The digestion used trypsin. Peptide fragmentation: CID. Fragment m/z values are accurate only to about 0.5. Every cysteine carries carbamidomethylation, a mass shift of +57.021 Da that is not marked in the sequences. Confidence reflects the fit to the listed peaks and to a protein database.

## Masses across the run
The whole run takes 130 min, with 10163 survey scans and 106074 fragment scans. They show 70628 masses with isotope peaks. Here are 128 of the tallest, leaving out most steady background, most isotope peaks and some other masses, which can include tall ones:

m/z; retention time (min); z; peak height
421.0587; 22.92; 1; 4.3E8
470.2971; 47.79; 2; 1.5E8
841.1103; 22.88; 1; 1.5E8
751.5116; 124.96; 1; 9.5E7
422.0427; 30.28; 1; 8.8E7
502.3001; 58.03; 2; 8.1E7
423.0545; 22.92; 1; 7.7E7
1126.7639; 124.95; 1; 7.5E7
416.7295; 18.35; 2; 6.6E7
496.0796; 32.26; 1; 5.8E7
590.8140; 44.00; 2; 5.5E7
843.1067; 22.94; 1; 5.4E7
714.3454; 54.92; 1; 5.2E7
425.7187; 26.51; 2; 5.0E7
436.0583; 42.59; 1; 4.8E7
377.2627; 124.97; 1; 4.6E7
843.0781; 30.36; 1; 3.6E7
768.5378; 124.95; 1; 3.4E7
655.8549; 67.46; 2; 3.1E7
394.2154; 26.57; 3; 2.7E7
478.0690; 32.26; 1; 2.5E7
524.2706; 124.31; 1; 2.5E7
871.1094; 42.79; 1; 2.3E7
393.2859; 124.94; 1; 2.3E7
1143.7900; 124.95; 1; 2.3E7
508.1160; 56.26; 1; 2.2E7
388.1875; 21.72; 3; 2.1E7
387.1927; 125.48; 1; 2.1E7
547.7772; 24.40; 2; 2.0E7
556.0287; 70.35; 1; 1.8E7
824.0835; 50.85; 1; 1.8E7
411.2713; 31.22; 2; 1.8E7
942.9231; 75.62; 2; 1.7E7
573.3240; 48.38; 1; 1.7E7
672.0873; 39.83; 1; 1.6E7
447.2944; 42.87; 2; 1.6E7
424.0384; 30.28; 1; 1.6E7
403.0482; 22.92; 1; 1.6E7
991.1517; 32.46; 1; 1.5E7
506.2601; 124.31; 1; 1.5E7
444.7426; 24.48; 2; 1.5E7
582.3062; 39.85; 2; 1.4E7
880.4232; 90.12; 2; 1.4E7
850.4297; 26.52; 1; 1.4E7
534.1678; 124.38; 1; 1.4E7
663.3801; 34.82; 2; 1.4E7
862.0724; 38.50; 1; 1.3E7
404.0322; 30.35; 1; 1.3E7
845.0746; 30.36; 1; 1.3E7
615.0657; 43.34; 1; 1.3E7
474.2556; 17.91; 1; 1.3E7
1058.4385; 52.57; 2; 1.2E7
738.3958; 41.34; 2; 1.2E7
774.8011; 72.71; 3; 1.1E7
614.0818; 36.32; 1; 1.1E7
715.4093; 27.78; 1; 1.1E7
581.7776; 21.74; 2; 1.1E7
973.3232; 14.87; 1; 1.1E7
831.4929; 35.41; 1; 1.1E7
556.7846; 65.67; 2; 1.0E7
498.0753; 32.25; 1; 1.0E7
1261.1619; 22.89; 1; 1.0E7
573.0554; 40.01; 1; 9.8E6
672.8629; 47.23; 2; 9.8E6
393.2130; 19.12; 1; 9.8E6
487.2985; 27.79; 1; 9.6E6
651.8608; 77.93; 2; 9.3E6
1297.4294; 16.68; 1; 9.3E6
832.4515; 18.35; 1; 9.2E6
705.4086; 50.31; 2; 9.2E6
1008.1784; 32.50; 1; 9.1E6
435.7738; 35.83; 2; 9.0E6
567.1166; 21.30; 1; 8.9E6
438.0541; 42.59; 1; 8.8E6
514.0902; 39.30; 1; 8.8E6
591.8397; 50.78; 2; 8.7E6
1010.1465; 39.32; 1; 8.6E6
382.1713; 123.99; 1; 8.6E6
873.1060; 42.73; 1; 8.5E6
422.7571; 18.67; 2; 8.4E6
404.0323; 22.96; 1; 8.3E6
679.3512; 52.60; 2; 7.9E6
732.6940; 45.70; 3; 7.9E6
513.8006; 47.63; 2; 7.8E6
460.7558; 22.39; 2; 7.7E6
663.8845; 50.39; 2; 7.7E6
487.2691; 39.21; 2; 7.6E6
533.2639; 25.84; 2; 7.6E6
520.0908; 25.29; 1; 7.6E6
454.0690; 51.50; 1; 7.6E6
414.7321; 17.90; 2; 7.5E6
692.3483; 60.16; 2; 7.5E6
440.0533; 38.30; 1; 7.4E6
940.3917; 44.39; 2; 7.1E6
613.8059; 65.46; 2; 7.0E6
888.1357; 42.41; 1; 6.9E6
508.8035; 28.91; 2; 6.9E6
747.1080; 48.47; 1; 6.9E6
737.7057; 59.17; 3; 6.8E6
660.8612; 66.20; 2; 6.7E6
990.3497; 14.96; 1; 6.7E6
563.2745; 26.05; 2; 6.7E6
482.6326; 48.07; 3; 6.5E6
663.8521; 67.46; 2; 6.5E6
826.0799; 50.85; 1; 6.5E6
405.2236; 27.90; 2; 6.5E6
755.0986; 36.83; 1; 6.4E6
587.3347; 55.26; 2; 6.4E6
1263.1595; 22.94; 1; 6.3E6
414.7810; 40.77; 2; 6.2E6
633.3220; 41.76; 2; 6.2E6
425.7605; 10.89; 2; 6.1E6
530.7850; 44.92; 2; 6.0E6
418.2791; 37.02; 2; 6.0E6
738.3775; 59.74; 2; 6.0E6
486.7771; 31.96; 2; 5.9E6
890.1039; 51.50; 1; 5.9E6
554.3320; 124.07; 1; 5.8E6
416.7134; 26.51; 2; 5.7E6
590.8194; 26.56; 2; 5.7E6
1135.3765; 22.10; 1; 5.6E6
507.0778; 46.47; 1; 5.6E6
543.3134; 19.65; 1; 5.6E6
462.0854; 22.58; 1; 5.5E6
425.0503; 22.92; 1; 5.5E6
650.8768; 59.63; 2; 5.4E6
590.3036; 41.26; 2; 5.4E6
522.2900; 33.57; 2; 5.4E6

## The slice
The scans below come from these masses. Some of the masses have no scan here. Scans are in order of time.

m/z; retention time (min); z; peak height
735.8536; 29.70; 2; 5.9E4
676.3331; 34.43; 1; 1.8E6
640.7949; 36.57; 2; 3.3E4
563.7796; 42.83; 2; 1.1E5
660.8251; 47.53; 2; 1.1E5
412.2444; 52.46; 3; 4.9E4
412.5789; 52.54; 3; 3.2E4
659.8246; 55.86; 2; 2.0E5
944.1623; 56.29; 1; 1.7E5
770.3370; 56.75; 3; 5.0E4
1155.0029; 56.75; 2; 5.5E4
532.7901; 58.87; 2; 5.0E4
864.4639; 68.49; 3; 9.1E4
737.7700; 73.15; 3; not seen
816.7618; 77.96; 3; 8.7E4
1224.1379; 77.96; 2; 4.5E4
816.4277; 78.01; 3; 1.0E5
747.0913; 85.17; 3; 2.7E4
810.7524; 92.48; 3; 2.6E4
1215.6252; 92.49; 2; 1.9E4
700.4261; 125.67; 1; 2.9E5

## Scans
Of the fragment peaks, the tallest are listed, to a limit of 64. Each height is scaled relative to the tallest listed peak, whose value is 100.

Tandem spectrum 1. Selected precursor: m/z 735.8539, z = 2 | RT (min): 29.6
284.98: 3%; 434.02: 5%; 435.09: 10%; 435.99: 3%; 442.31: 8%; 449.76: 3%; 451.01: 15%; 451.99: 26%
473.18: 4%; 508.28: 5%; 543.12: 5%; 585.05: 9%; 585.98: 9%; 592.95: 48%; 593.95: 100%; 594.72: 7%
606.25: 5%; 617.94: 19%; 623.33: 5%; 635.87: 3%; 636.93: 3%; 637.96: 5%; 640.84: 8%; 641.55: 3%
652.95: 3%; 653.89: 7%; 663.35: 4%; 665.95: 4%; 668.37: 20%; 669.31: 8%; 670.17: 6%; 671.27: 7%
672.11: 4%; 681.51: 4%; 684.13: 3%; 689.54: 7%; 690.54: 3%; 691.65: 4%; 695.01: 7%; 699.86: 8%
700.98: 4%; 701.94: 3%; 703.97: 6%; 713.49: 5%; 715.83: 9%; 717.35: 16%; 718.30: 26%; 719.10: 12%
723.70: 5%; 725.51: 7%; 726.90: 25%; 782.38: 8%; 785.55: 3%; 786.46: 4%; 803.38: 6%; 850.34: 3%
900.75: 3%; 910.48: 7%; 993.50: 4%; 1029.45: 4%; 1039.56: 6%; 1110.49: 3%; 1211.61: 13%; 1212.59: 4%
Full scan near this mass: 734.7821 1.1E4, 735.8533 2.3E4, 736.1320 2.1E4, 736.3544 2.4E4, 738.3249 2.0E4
What each peak is:
442.31: y4
668.37: y6
782.38: y7
910.48: y8
1039.56: y9
1110.49: y10
1211.61: y11
803.38: b7
1029.45: b9
671.27: b6-H2O
726.90: precursor-H2O 2+
669.31: y6 isotope
672.11: b6-H2O isotope
1212.59: y11 isotope
Interpretation: MQTAEQNPEGPIR
Probability: 99%
Close rivals: none

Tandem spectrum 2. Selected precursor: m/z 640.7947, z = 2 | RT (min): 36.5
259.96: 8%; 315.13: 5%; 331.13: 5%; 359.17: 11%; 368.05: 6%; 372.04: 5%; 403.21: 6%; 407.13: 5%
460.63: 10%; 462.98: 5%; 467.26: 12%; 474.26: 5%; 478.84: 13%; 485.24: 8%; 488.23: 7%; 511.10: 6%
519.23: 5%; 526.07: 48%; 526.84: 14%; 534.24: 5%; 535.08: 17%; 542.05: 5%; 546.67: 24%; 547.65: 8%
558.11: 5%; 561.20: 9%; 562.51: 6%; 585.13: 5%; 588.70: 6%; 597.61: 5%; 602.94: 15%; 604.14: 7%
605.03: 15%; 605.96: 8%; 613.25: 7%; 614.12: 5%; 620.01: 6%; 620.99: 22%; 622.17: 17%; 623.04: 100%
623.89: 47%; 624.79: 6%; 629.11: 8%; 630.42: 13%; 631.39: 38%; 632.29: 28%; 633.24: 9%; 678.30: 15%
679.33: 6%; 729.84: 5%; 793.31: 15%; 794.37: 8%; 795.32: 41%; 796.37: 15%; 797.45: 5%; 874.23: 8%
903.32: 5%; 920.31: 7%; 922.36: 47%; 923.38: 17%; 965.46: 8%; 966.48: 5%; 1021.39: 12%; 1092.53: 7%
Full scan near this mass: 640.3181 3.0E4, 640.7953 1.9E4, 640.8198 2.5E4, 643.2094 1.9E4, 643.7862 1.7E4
What each peak is:
407.13: y3
678.30: y6
793.31: y7
922.36: y8
1021.39: y9
1092.53: y10
546.67: y10 2+
259.96: b3
359.17: b4
488.23: b5
874.23: b9
585.13: b6-H2O
331.13: a4
631.39: precursor-H2O 2+
679.33: y6 isotope
794.37: y7 isotope
923.38: y8 isotope
Interpretation: GMAVEDPSSPYK
Probability: 99%
Close rivals: none

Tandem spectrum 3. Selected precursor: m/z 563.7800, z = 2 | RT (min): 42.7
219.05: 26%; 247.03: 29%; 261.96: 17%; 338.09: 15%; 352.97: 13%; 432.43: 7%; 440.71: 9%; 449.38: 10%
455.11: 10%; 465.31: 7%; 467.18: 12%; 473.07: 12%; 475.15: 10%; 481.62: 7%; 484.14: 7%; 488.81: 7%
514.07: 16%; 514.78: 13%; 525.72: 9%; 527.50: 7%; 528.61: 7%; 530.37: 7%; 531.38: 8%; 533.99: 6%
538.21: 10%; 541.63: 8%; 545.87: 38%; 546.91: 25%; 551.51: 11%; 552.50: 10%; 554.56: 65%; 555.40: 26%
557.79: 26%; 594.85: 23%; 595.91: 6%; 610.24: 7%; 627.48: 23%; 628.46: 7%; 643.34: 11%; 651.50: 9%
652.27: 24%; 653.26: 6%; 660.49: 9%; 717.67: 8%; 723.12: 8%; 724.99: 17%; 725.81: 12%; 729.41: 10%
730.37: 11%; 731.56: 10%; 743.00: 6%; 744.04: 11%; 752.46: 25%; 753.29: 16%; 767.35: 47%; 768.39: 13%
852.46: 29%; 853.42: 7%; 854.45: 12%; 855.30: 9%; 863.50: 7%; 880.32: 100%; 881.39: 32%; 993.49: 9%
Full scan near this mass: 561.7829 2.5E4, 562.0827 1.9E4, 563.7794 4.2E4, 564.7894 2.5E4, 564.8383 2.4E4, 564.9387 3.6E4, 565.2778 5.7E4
What each peak is:
338.09: y2
467.18: y3
538.21: y4
652.27: y5
767.35: y6
880.32: y7
440.71: y7 2+
247.03: b2
475.15: b4
643.34: b6-NH3
219.05: a2
554.56: precursor-H2O 2+
653.26: y5 isotope
768.39: y6 isotope
881.39: y7 isotope
Interpretation: VFLDNAEYR
Probability: 99%
Close rivals: none

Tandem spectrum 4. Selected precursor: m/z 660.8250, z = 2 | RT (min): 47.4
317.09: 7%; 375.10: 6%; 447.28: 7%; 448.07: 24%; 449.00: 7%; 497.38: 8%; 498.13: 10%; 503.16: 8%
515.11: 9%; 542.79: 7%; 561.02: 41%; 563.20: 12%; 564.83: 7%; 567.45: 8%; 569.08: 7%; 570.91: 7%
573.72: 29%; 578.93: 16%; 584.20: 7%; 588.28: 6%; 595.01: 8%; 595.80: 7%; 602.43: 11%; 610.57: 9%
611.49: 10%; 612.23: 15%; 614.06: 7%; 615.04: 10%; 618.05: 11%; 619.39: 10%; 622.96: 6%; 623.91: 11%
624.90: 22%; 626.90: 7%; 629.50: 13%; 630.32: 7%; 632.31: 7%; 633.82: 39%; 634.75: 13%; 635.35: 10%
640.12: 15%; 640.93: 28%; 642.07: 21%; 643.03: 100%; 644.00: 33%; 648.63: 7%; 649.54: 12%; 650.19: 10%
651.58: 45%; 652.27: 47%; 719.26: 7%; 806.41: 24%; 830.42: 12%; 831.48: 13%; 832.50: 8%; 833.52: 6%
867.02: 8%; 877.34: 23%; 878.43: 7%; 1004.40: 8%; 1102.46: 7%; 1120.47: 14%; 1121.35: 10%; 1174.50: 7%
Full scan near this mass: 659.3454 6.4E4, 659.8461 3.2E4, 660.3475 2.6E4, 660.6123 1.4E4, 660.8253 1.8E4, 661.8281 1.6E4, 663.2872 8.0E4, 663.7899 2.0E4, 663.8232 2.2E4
What each peak is:
317.09: y3
503.16: y4
719.26: y6
806.41: y7
877.34: y8
1120.47: y10
561.02: y10 2+
515.11: b5
602.43: b6
1004.40: b9
1174.50: b11
1102.46: y10-H2O
497.38: b5-H2O
498.13: b5-NH3
584.20: b6-H2O
652.27: precursor-H2O 2+
878.43: y8 isotope
1121.35: y10 isotope
Interpretation: SINEASTDWGLK
Probability: 99%
Close rivals: none

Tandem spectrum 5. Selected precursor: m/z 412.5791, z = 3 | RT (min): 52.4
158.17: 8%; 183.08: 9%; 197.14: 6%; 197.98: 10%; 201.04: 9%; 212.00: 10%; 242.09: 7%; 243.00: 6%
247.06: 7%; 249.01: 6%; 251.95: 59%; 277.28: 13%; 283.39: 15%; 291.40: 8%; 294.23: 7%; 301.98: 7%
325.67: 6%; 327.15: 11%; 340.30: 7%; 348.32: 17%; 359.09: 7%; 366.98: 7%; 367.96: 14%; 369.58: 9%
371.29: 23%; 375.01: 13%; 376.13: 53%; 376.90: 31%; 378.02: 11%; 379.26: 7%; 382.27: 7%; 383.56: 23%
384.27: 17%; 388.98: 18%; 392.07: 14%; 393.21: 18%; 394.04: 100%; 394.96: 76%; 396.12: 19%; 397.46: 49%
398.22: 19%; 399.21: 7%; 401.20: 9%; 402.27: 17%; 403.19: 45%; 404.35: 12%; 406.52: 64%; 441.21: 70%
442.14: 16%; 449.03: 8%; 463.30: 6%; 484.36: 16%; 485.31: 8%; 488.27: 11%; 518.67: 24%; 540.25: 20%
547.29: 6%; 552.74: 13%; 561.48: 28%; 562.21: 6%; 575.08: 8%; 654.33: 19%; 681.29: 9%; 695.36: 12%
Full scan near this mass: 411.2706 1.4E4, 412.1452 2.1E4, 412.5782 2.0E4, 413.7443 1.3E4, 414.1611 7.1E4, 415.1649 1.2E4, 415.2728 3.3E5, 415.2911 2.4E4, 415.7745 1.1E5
What each peak is:
294.23: y2
441.21: y3
540.25: y4
654.33: y5
376.13: y6 2+
561.48: y9 2+
242.09: b2
371.29: b3
484.36: b4
291.40: b5 2+
695.36: b6
348.32: b6 2+
406.52: precursor-H2O 3+
442.14: y3 isotope
Interpretation: LKEIPNVFFK at M+1
Probability: 99%
Close rivals: none

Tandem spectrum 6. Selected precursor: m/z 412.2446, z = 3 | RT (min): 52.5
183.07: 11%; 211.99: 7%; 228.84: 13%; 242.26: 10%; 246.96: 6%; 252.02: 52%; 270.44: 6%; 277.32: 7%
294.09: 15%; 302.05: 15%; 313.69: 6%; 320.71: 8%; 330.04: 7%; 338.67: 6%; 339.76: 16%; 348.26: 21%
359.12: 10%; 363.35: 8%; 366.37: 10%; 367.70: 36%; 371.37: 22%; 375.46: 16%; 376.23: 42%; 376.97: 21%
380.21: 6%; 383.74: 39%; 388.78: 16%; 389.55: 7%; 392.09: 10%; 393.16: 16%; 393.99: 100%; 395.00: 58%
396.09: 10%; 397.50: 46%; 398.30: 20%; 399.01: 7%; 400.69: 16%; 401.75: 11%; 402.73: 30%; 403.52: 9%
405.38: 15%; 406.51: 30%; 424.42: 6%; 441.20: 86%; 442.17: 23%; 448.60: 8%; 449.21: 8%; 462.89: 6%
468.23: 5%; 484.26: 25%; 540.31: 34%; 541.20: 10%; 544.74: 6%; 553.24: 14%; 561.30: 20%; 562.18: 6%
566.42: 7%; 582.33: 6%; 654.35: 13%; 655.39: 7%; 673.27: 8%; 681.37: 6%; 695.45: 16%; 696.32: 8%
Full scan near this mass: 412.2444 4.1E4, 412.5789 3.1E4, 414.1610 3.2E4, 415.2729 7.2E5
What each peak is:
294.09: y2
441.20: y3
540.31: y4
654.35: y5
376.23: y6 2+
561.30: y9 2+
242.26: b2
484.26: b4
695.45: b6
348.26: b6 2+
397.50: b7 2+
544.74: b9 2+
388.78: b7-H2O 2+
406.51: precursor-H2O 3+
442.17: y3 isotope
541.20: y4 isotope
696.32: b6 isotope
Interpretation: LKEIPNVFFK
Probability: 99%
Close rivals: none

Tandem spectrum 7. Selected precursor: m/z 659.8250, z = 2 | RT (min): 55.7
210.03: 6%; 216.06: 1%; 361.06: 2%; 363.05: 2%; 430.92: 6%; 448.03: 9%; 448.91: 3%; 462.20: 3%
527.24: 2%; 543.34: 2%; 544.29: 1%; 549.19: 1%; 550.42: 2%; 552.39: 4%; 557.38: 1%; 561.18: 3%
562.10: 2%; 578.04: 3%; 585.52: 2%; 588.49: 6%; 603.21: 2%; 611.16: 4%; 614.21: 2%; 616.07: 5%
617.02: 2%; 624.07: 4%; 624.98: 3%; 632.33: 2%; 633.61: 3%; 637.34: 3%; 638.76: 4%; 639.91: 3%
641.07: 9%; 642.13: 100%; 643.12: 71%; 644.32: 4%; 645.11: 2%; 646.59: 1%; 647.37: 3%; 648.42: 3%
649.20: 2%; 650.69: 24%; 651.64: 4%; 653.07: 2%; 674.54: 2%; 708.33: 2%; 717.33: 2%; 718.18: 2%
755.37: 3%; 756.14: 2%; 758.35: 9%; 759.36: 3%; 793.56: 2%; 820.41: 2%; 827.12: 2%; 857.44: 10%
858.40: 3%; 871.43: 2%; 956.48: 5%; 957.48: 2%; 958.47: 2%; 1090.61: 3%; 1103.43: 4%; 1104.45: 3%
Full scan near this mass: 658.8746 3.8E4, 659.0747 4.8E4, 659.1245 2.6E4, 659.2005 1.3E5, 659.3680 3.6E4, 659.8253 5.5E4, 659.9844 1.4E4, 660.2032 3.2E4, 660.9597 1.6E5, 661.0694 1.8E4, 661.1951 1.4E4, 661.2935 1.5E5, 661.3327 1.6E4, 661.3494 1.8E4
What each peak is:
361.06: y3
448.03: y4
611.16: y5
758.35: y6
857.44: y7
956.48: y8
1103.43: y9
552.39: y9 2+
462.20: b4
561.18: b5
871.43: b7
958.47: b8
650.69: precursor-H2O 2+
448.91: y4 isotope
759.36: y6 isotope
858.40: y7 isotope
957.48: y8 isotope
Interpretation: NTFVVFYSGER
Probability: 99%
Close rivals: none

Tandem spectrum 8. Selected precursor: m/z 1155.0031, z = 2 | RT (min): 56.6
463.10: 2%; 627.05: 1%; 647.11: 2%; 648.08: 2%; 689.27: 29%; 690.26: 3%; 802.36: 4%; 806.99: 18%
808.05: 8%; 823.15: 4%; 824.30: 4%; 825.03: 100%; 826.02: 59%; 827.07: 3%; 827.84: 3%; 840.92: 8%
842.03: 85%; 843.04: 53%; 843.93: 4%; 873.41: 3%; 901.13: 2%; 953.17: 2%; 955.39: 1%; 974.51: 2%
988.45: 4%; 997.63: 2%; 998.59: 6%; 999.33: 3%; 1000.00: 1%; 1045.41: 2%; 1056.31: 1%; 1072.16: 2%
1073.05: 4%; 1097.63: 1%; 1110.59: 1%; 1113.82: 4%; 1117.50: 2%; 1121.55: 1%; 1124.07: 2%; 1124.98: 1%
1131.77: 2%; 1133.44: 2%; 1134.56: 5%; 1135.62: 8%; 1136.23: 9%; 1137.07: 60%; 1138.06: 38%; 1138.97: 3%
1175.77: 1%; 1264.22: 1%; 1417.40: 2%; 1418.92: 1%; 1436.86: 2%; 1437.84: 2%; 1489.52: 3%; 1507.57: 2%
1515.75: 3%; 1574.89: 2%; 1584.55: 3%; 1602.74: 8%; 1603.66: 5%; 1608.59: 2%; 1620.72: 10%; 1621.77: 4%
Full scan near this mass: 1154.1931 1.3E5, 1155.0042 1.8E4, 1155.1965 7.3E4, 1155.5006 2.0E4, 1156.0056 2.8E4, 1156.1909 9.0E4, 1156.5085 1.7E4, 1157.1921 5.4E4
What each peak is:
689.27: y6
802.36: y7
1045.41: y10
1608.59: y15
1135.62: b12
1620.72: b17
1117.50: b12-H2O
1489.52: b16-H2O
1602.74: b17-H2O
690.26: y6 isotope
1603.66: b17-H2O isotope
1621.77: b17 isotope
Interpretation: SLAATAADGDDFEGDALPEGACR
Probability: 90%
Close rivals: none

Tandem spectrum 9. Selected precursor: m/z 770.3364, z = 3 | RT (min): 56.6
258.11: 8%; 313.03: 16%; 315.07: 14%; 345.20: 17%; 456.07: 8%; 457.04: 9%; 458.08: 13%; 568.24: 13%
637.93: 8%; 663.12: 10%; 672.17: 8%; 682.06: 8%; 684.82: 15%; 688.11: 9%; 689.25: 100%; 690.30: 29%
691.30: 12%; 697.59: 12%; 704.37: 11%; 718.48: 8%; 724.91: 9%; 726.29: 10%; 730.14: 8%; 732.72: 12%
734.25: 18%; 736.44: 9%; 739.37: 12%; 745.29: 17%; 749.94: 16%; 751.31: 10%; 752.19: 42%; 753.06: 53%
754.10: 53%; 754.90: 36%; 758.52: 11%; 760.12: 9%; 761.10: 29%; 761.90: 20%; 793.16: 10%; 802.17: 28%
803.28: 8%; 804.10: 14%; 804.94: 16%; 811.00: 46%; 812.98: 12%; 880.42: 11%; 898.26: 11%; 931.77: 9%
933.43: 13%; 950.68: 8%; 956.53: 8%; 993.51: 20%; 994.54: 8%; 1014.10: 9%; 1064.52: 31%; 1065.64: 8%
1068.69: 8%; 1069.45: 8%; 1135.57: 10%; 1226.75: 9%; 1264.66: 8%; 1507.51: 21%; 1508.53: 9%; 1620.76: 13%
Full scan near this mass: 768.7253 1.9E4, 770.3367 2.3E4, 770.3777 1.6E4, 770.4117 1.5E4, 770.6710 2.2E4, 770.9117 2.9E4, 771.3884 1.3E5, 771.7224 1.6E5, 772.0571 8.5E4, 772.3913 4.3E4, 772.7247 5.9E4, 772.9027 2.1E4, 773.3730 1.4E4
Same neutral mass as scan 8, in a different charge state and at about the same time. Recurring here: that scan's b12, b17, y6 and y7.
What each peak is:
689.25: y6
345.20: y6 2+
802.17: y7
804.94: y15 2+
898.26: y17 2+
933.43: y18 2+
1135.57: b12
1264.66: b13
1507.51: b16
1620.76: b17
811.00: b17 2+
672.17: y6-NH3
745.29: b16-H2O 2+
315.07: a4
568.24: b12 2+ or b7-H2O
690.30: y6 isotope
803.28: y7 isotope
1508.53: b16 isotope
Interpretation: SLAATAADGDDFEGDALPEGACR
Probability: 90%
Close rivals: none

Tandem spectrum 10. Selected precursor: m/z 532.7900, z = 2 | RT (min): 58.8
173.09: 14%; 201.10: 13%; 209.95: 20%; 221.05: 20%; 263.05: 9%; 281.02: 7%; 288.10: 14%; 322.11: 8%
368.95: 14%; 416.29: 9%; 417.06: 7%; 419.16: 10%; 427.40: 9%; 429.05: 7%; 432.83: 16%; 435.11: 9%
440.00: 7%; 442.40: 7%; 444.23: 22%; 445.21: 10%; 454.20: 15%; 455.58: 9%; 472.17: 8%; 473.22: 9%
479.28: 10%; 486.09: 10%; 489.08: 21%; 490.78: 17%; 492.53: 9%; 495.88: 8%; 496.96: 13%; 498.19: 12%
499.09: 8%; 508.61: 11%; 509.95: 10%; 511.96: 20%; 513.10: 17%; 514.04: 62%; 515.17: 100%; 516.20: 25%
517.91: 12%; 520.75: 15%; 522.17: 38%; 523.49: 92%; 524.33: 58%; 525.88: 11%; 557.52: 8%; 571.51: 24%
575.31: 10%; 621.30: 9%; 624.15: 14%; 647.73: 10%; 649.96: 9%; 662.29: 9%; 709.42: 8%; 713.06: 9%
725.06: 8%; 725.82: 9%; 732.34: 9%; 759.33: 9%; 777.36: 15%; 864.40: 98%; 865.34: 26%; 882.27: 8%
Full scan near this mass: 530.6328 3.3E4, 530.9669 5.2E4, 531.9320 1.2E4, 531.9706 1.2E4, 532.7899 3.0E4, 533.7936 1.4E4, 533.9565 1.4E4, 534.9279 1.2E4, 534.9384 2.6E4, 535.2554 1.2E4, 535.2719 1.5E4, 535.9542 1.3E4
What each peak is:
444.23: y4
515.17: y5
662.29: y6
864.40: y8
432.83: y8 2+
201.10: b2
621.30: b6
173.09: a2
522.17: a5
288.10: y2 or b3
759.33: b8-H2O or y7-H2O
777.36: y7 or b8
523.49: precursor-H2O 2+
516.20: y5 isotope
865.34: y8 isotope
Interpretation: SISDFAGVLR
Probability: 99%
Close rivals: none

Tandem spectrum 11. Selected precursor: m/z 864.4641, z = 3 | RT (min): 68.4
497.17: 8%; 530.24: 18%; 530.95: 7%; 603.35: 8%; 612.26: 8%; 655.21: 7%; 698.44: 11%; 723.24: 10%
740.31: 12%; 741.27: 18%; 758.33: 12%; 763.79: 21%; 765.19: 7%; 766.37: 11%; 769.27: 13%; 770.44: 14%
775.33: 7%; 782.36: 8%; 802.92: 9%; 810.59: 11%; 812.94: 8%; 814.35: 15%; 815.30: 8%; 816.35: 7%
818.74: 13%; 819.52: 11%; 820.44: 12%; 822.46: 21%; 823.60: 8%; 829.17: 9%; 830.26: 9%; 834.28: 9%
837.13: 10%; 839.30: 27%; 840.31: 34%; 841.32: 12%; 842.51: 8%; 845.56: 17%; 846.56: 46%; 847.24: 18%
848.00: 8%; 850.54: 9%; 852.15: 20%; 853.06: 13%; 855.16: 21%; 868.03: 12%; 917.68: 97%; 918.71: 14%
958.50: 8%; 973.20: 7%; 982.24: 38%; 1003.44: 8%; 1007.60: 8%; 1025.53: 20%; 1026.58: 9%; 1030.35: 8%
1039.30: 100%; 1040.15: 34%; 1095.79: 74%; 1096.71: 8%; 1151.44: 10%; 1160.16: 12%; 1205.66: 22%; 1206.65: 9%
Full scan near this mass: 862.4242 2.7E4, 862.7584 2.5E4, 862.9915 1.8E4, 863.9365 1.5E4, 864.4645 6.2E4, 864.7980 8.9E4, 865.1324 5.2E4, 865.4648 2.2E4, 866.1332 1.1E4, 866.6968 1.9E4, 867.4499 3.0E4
What each peak is:
530.24: y4
1025.53: y9
698.44: y12 2+
868.03: y15 2+
982.24: y17 2+
655.21: y17 3+
1039.30: y18 2+
1095.79: y19 2+
1160.16: y20 2+
802.92: y21 3+
1007.60: y9-H2O
973.20: y17-H2O 2+
497.17: b6-H2O
839.30: b9-H2O
840.31: b9-NH3
740.31: b8-H2O or y6-H2O
741.27: b8-NH3 or y6-NH3
758.33: y6 or b8
917.68: y16 2+ or b18 2+
841.32: b9-NH3 isotope
1026.58: y9 isotope
Interpretation: GAGSELNEVPNQTLRPVALDLIER
Probability: 99%
Close rivals: none

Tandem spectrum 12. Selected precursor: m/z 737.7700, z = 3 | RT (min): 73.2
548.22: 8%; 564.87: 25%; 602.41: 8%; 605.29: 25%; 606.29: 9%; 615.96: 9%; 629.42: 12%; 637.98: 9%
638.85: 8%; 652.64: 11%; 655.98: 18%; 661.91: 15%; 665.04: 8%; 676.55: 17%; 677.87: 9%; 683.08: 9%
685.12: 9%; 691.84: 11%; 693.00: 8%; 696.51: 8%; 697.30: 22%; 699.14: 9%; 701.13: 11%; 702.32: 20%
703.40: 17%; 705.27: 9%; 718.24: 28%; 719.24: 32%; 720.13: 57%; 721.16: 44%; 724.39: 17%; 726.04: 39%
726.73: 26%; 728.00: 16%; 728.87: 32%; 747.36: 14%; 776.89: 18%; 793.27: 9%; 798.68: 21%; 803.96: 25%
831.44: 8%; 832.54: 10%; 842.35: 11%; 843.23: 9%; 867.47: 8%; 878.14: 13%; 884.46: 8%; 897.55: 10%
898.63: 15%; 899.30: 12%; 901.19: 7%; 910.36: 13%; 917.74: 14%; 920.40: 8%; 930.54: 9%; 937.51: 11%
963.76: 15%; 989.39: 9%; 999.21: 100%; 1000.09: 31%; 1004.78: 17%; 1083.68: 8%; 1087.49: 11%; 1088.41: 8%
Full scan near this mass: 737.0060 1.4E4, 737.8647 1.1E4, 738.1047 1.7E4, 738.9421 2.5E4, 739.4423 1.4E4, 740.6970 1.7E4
What each peak is:
548.22: y6
605.29: y7
718.24: y8
831.44: y9
930.54: y10
564.87: y12 2+
728.87: y15 2+
793.27: y16 2+
878.14: y18 2+
999.21: y20 2+
1083.68: b10
747.36: b14 2+
803.96: b15 2+
832.54: b16 2+
1004.78: b20 2+
720.13: y15-H2O 2+
937.51: b9-H2O
842.35: b8 or y17 2+
606.29: y7 isotope
Interpretation: TLLEAVQSIKPTVLIGTSGVGK
Probability: 99%
Close rivals: none

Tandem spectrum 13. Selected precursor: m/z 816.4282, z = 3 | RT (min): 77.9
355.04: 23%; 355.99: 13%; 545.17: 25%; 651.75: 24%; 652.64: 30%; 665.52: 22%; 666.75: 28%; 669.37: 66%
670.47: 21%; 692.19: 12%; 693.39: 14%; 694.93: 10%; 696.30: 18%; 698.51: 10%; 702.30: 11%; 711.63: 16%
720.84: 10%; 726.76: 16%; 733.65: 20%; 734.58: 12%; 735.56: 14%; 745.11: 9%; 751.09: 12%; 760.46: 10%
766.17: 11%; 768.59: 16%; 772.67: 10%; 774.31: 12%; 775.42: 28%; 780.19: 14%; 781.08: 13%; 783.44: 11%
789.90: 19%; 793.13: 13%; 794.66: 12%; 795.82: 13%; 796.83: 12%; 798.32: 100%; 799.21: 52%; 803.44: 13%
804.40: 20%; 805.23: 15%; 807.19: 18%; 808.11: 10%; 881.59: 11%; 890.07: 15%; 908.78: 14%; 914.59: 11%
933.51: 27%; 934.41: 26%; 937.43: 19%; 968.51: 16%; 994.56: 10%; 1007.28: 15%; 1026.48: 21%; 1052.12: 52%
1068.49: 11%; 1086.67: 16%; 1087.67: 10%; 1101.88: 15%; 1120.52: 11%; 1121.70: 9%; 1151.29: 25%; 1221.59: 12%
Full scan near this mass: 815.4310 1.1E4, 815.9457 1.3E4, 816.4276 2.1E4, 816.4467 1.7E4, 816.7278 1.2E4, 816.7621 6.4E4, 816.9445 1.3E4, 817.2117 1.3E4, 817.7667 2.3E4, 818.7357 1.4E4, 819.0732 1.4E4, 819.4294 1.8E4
What each peak is:
669.37: y6
798.32: y7
1026.48: y9
720.84: y13 2+
696.30: b6
1007.28: b9
1120.52: b10
1221.59: b11
890.07: b16 2+
1052.12: b19 2+
1151.29: b21 2+ or y21-H2O 2+
670.47: y6 isotope
799.21: y7 isotope
1121.70: b10 isotope
Interpretation: QALYGYDPVLTEADLEPNIVVK
Probability: 90%
Close rivals: none

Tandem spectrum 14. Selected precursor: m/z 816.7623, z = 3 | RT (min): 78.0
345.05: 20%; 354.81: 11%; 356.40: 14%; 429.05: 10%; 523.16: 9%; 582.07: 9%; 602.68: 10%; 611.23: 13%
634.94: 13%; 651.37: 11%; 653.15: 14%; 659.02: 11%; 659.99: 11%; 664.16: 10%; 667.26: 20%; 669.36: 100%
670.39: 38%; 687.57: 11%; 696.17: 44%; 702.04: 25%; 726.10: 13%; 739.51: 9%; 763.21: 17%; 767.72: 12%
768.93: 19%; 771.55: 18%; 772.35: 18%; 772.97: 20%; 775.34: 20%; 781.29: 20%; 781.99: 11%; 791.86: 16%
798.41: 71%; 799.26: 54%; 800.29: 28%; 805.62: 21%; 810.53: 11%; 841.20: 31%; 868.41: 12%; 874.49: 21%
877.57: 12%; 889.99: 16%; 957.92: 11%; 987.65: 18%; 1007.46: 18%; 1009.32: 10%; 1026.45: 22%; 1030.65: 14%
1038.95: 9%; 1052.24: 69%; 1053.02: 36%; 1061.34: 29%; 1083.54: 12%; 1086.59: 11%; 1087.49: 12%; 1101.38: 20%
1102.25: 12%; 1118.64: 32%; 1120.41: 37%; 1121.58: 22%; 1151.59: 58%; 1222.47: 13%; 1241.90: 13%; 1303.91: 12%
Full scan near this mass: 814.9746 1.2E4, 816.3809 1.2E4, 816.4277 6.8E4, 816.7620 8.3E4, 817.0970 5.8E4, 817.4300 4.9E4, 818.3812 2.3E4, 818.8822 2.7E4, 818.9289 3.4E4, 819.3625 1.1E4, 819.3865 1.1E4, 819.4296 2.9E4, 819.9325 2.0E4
What each peak is:
345.05: y3
669.36: y6
798.41: y7
1026.45: y9
664.16: y12 2+
957.92: y17 2+
696.17: b6
1007.46: b9
1120.41: b10
611.23: b11 2+
768.93: b14 2+
889.99: b16 2+
1052.24: b19 2+
1101.38: b20 2+
781.29: y7-NH3
670.39: y6 isotope
1121.58: b10 isotope
Interpretation: QALYGYDPVLTEADLEPNIVVK at M+1
Probability: 90%
Close rivals: none

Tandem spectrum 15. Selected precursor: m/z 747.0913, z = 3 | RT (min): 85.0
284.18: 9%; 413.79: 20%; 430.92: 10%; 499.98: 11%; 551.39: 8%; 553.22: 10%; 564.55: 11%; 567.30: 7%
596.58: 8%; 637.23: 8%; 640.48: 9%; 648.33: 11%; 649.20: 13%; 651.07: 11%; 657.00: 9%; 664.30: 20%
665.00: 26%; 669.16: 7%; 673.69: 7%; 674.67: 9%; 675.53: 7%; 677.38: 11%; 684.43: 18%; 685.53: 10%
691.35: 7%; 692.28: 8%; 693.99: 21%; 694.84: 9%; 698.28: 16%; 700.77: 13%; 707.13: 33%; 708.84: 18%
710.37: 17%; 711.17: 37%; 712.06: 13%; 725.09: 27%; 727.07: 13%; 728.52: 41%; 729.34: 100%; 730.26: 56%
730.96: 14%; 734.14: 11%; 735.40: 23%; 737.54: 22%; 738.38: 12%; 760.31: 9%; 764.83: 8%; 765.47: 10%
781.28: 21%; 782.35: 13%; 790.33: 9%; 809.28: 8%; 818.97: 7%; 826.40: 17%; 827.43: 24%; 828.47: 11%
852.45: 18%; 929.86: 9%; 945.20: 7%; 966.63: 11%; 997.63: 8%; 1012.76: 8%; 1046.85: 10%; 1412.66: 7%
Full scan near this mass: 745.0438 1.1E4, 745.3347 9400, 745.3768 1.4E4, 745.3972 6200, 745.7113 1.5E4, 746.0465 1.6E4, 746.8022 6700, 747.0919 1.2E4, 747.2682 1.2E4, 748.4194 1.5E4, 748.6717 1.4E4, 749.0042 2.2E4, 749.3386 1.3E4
What each peak is:
729.34: y7
826.40: y8
413.79: y8 2+
693.99: y13 2+
764.83: y15 2+
710.37: b7
781.28: b8
1412.66: b14
707.13: b14 2+
692.28: b7-H2O
852.45: b9 or b17 2+
730.26: y7 isotope
782.35: b8 isotope
Interpretation: ELIVAALAAGEFNLPPPPPPPK at M+1
Probability: 75%
Close rivals: none

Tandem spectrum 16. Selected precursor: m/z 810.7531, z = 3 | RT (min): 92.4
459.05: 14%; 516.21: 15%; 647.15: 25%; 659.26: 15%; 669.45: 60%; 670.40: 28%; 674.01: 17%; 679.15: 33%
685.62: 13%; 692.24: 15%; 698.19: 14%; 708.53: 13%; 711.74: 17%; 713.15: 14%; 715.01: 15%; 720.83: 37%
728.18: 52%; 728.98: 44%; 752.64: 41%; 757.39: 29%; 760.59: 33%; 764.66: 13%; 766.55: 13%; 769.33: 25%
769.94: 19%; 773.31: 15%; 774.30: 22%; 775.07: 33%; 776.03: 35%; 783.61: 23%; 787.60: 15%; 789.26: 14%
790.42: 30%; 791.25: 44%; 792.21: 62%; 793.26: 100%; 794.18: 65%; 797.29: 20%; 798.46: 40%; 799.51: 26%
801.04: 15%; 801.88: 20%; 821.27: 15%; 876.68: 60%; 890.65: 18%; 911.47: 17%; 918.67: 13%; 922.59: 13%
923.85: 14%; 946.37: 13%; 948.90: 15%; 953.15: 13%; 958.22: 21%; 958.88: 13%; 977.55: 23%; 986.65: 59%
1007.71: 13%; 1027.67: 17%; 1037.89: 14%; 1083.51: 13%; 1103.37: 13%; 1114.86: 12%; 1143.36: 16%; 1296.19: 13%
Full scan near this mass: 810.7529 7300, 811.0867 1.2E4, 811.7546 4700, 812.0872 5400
Against scan 13, the neutral mass is about 17.03 Da lighter. The peaks in common include scan 13's y6, y7 and y13 2+. Shifted by that mass: scan 13's b6 to 679.15, b10 to 1103.37.
What each peak is:
669.45: y6
798.46: y7
911.47: y8
720.83: y13 2+
876.68: y16 2+
958.22: y17 2+
986.65: y18 2+
459.05: b4
516.21: b5
679.15: b6
1103.37: b10
760.59: b14 2+
670.40: y6 isotope
799.51: y7 isotope
Interpretation: (pyro)-QALYGYDPVLTEADLEPNIVVK
Probability: 90%
Close rivals: none

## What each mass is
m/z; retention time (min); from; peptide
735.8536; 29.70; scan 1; MQTAEQNPEGPIR
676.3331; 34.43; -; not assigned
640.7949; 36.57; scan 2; GMAVEDPSSPYK
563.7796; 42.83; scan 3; VFLDNAEYR
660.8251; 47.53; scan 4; SINEASTDWGLK
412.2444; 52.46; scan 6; LKEIPNVFFK
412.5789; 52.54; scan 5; LKEIPNVFFK at M+1
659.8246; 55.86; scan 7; NTFVVFYSGER
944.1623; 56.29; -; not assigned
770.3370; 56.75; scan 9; SLAATAADGDDFEGDALPEGACR
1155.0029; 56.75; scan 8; SLAATAADGDDFEGDALPEGACR
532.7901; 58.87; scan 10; SISDFAGVLR
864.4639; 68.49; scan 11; GAGSELNEVPNQTLRPVALDLIER
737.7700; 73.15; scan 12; TLLEAVQSIKPTVLIGTSGVGK
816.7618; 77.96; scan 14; QALYGYDPVLTEADLEPNIVVK at M+1
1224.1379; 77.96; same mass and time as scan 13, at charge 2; QALYGYDPVLTEADLEPNIVVK
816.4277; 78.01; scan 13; QALYGYDPVLTEADLEPNIVVK
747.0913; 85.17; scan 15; ELIVAALAAGEFNLPPPPPPPK at M+1 (uncertain)
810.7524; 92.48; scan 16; (pyro)-QALYGYDPVLTEADLEPNIVVK
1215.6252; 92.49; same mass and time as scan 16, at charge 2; (pyro)-QALYGYDPVLTEADLEPNIVVK
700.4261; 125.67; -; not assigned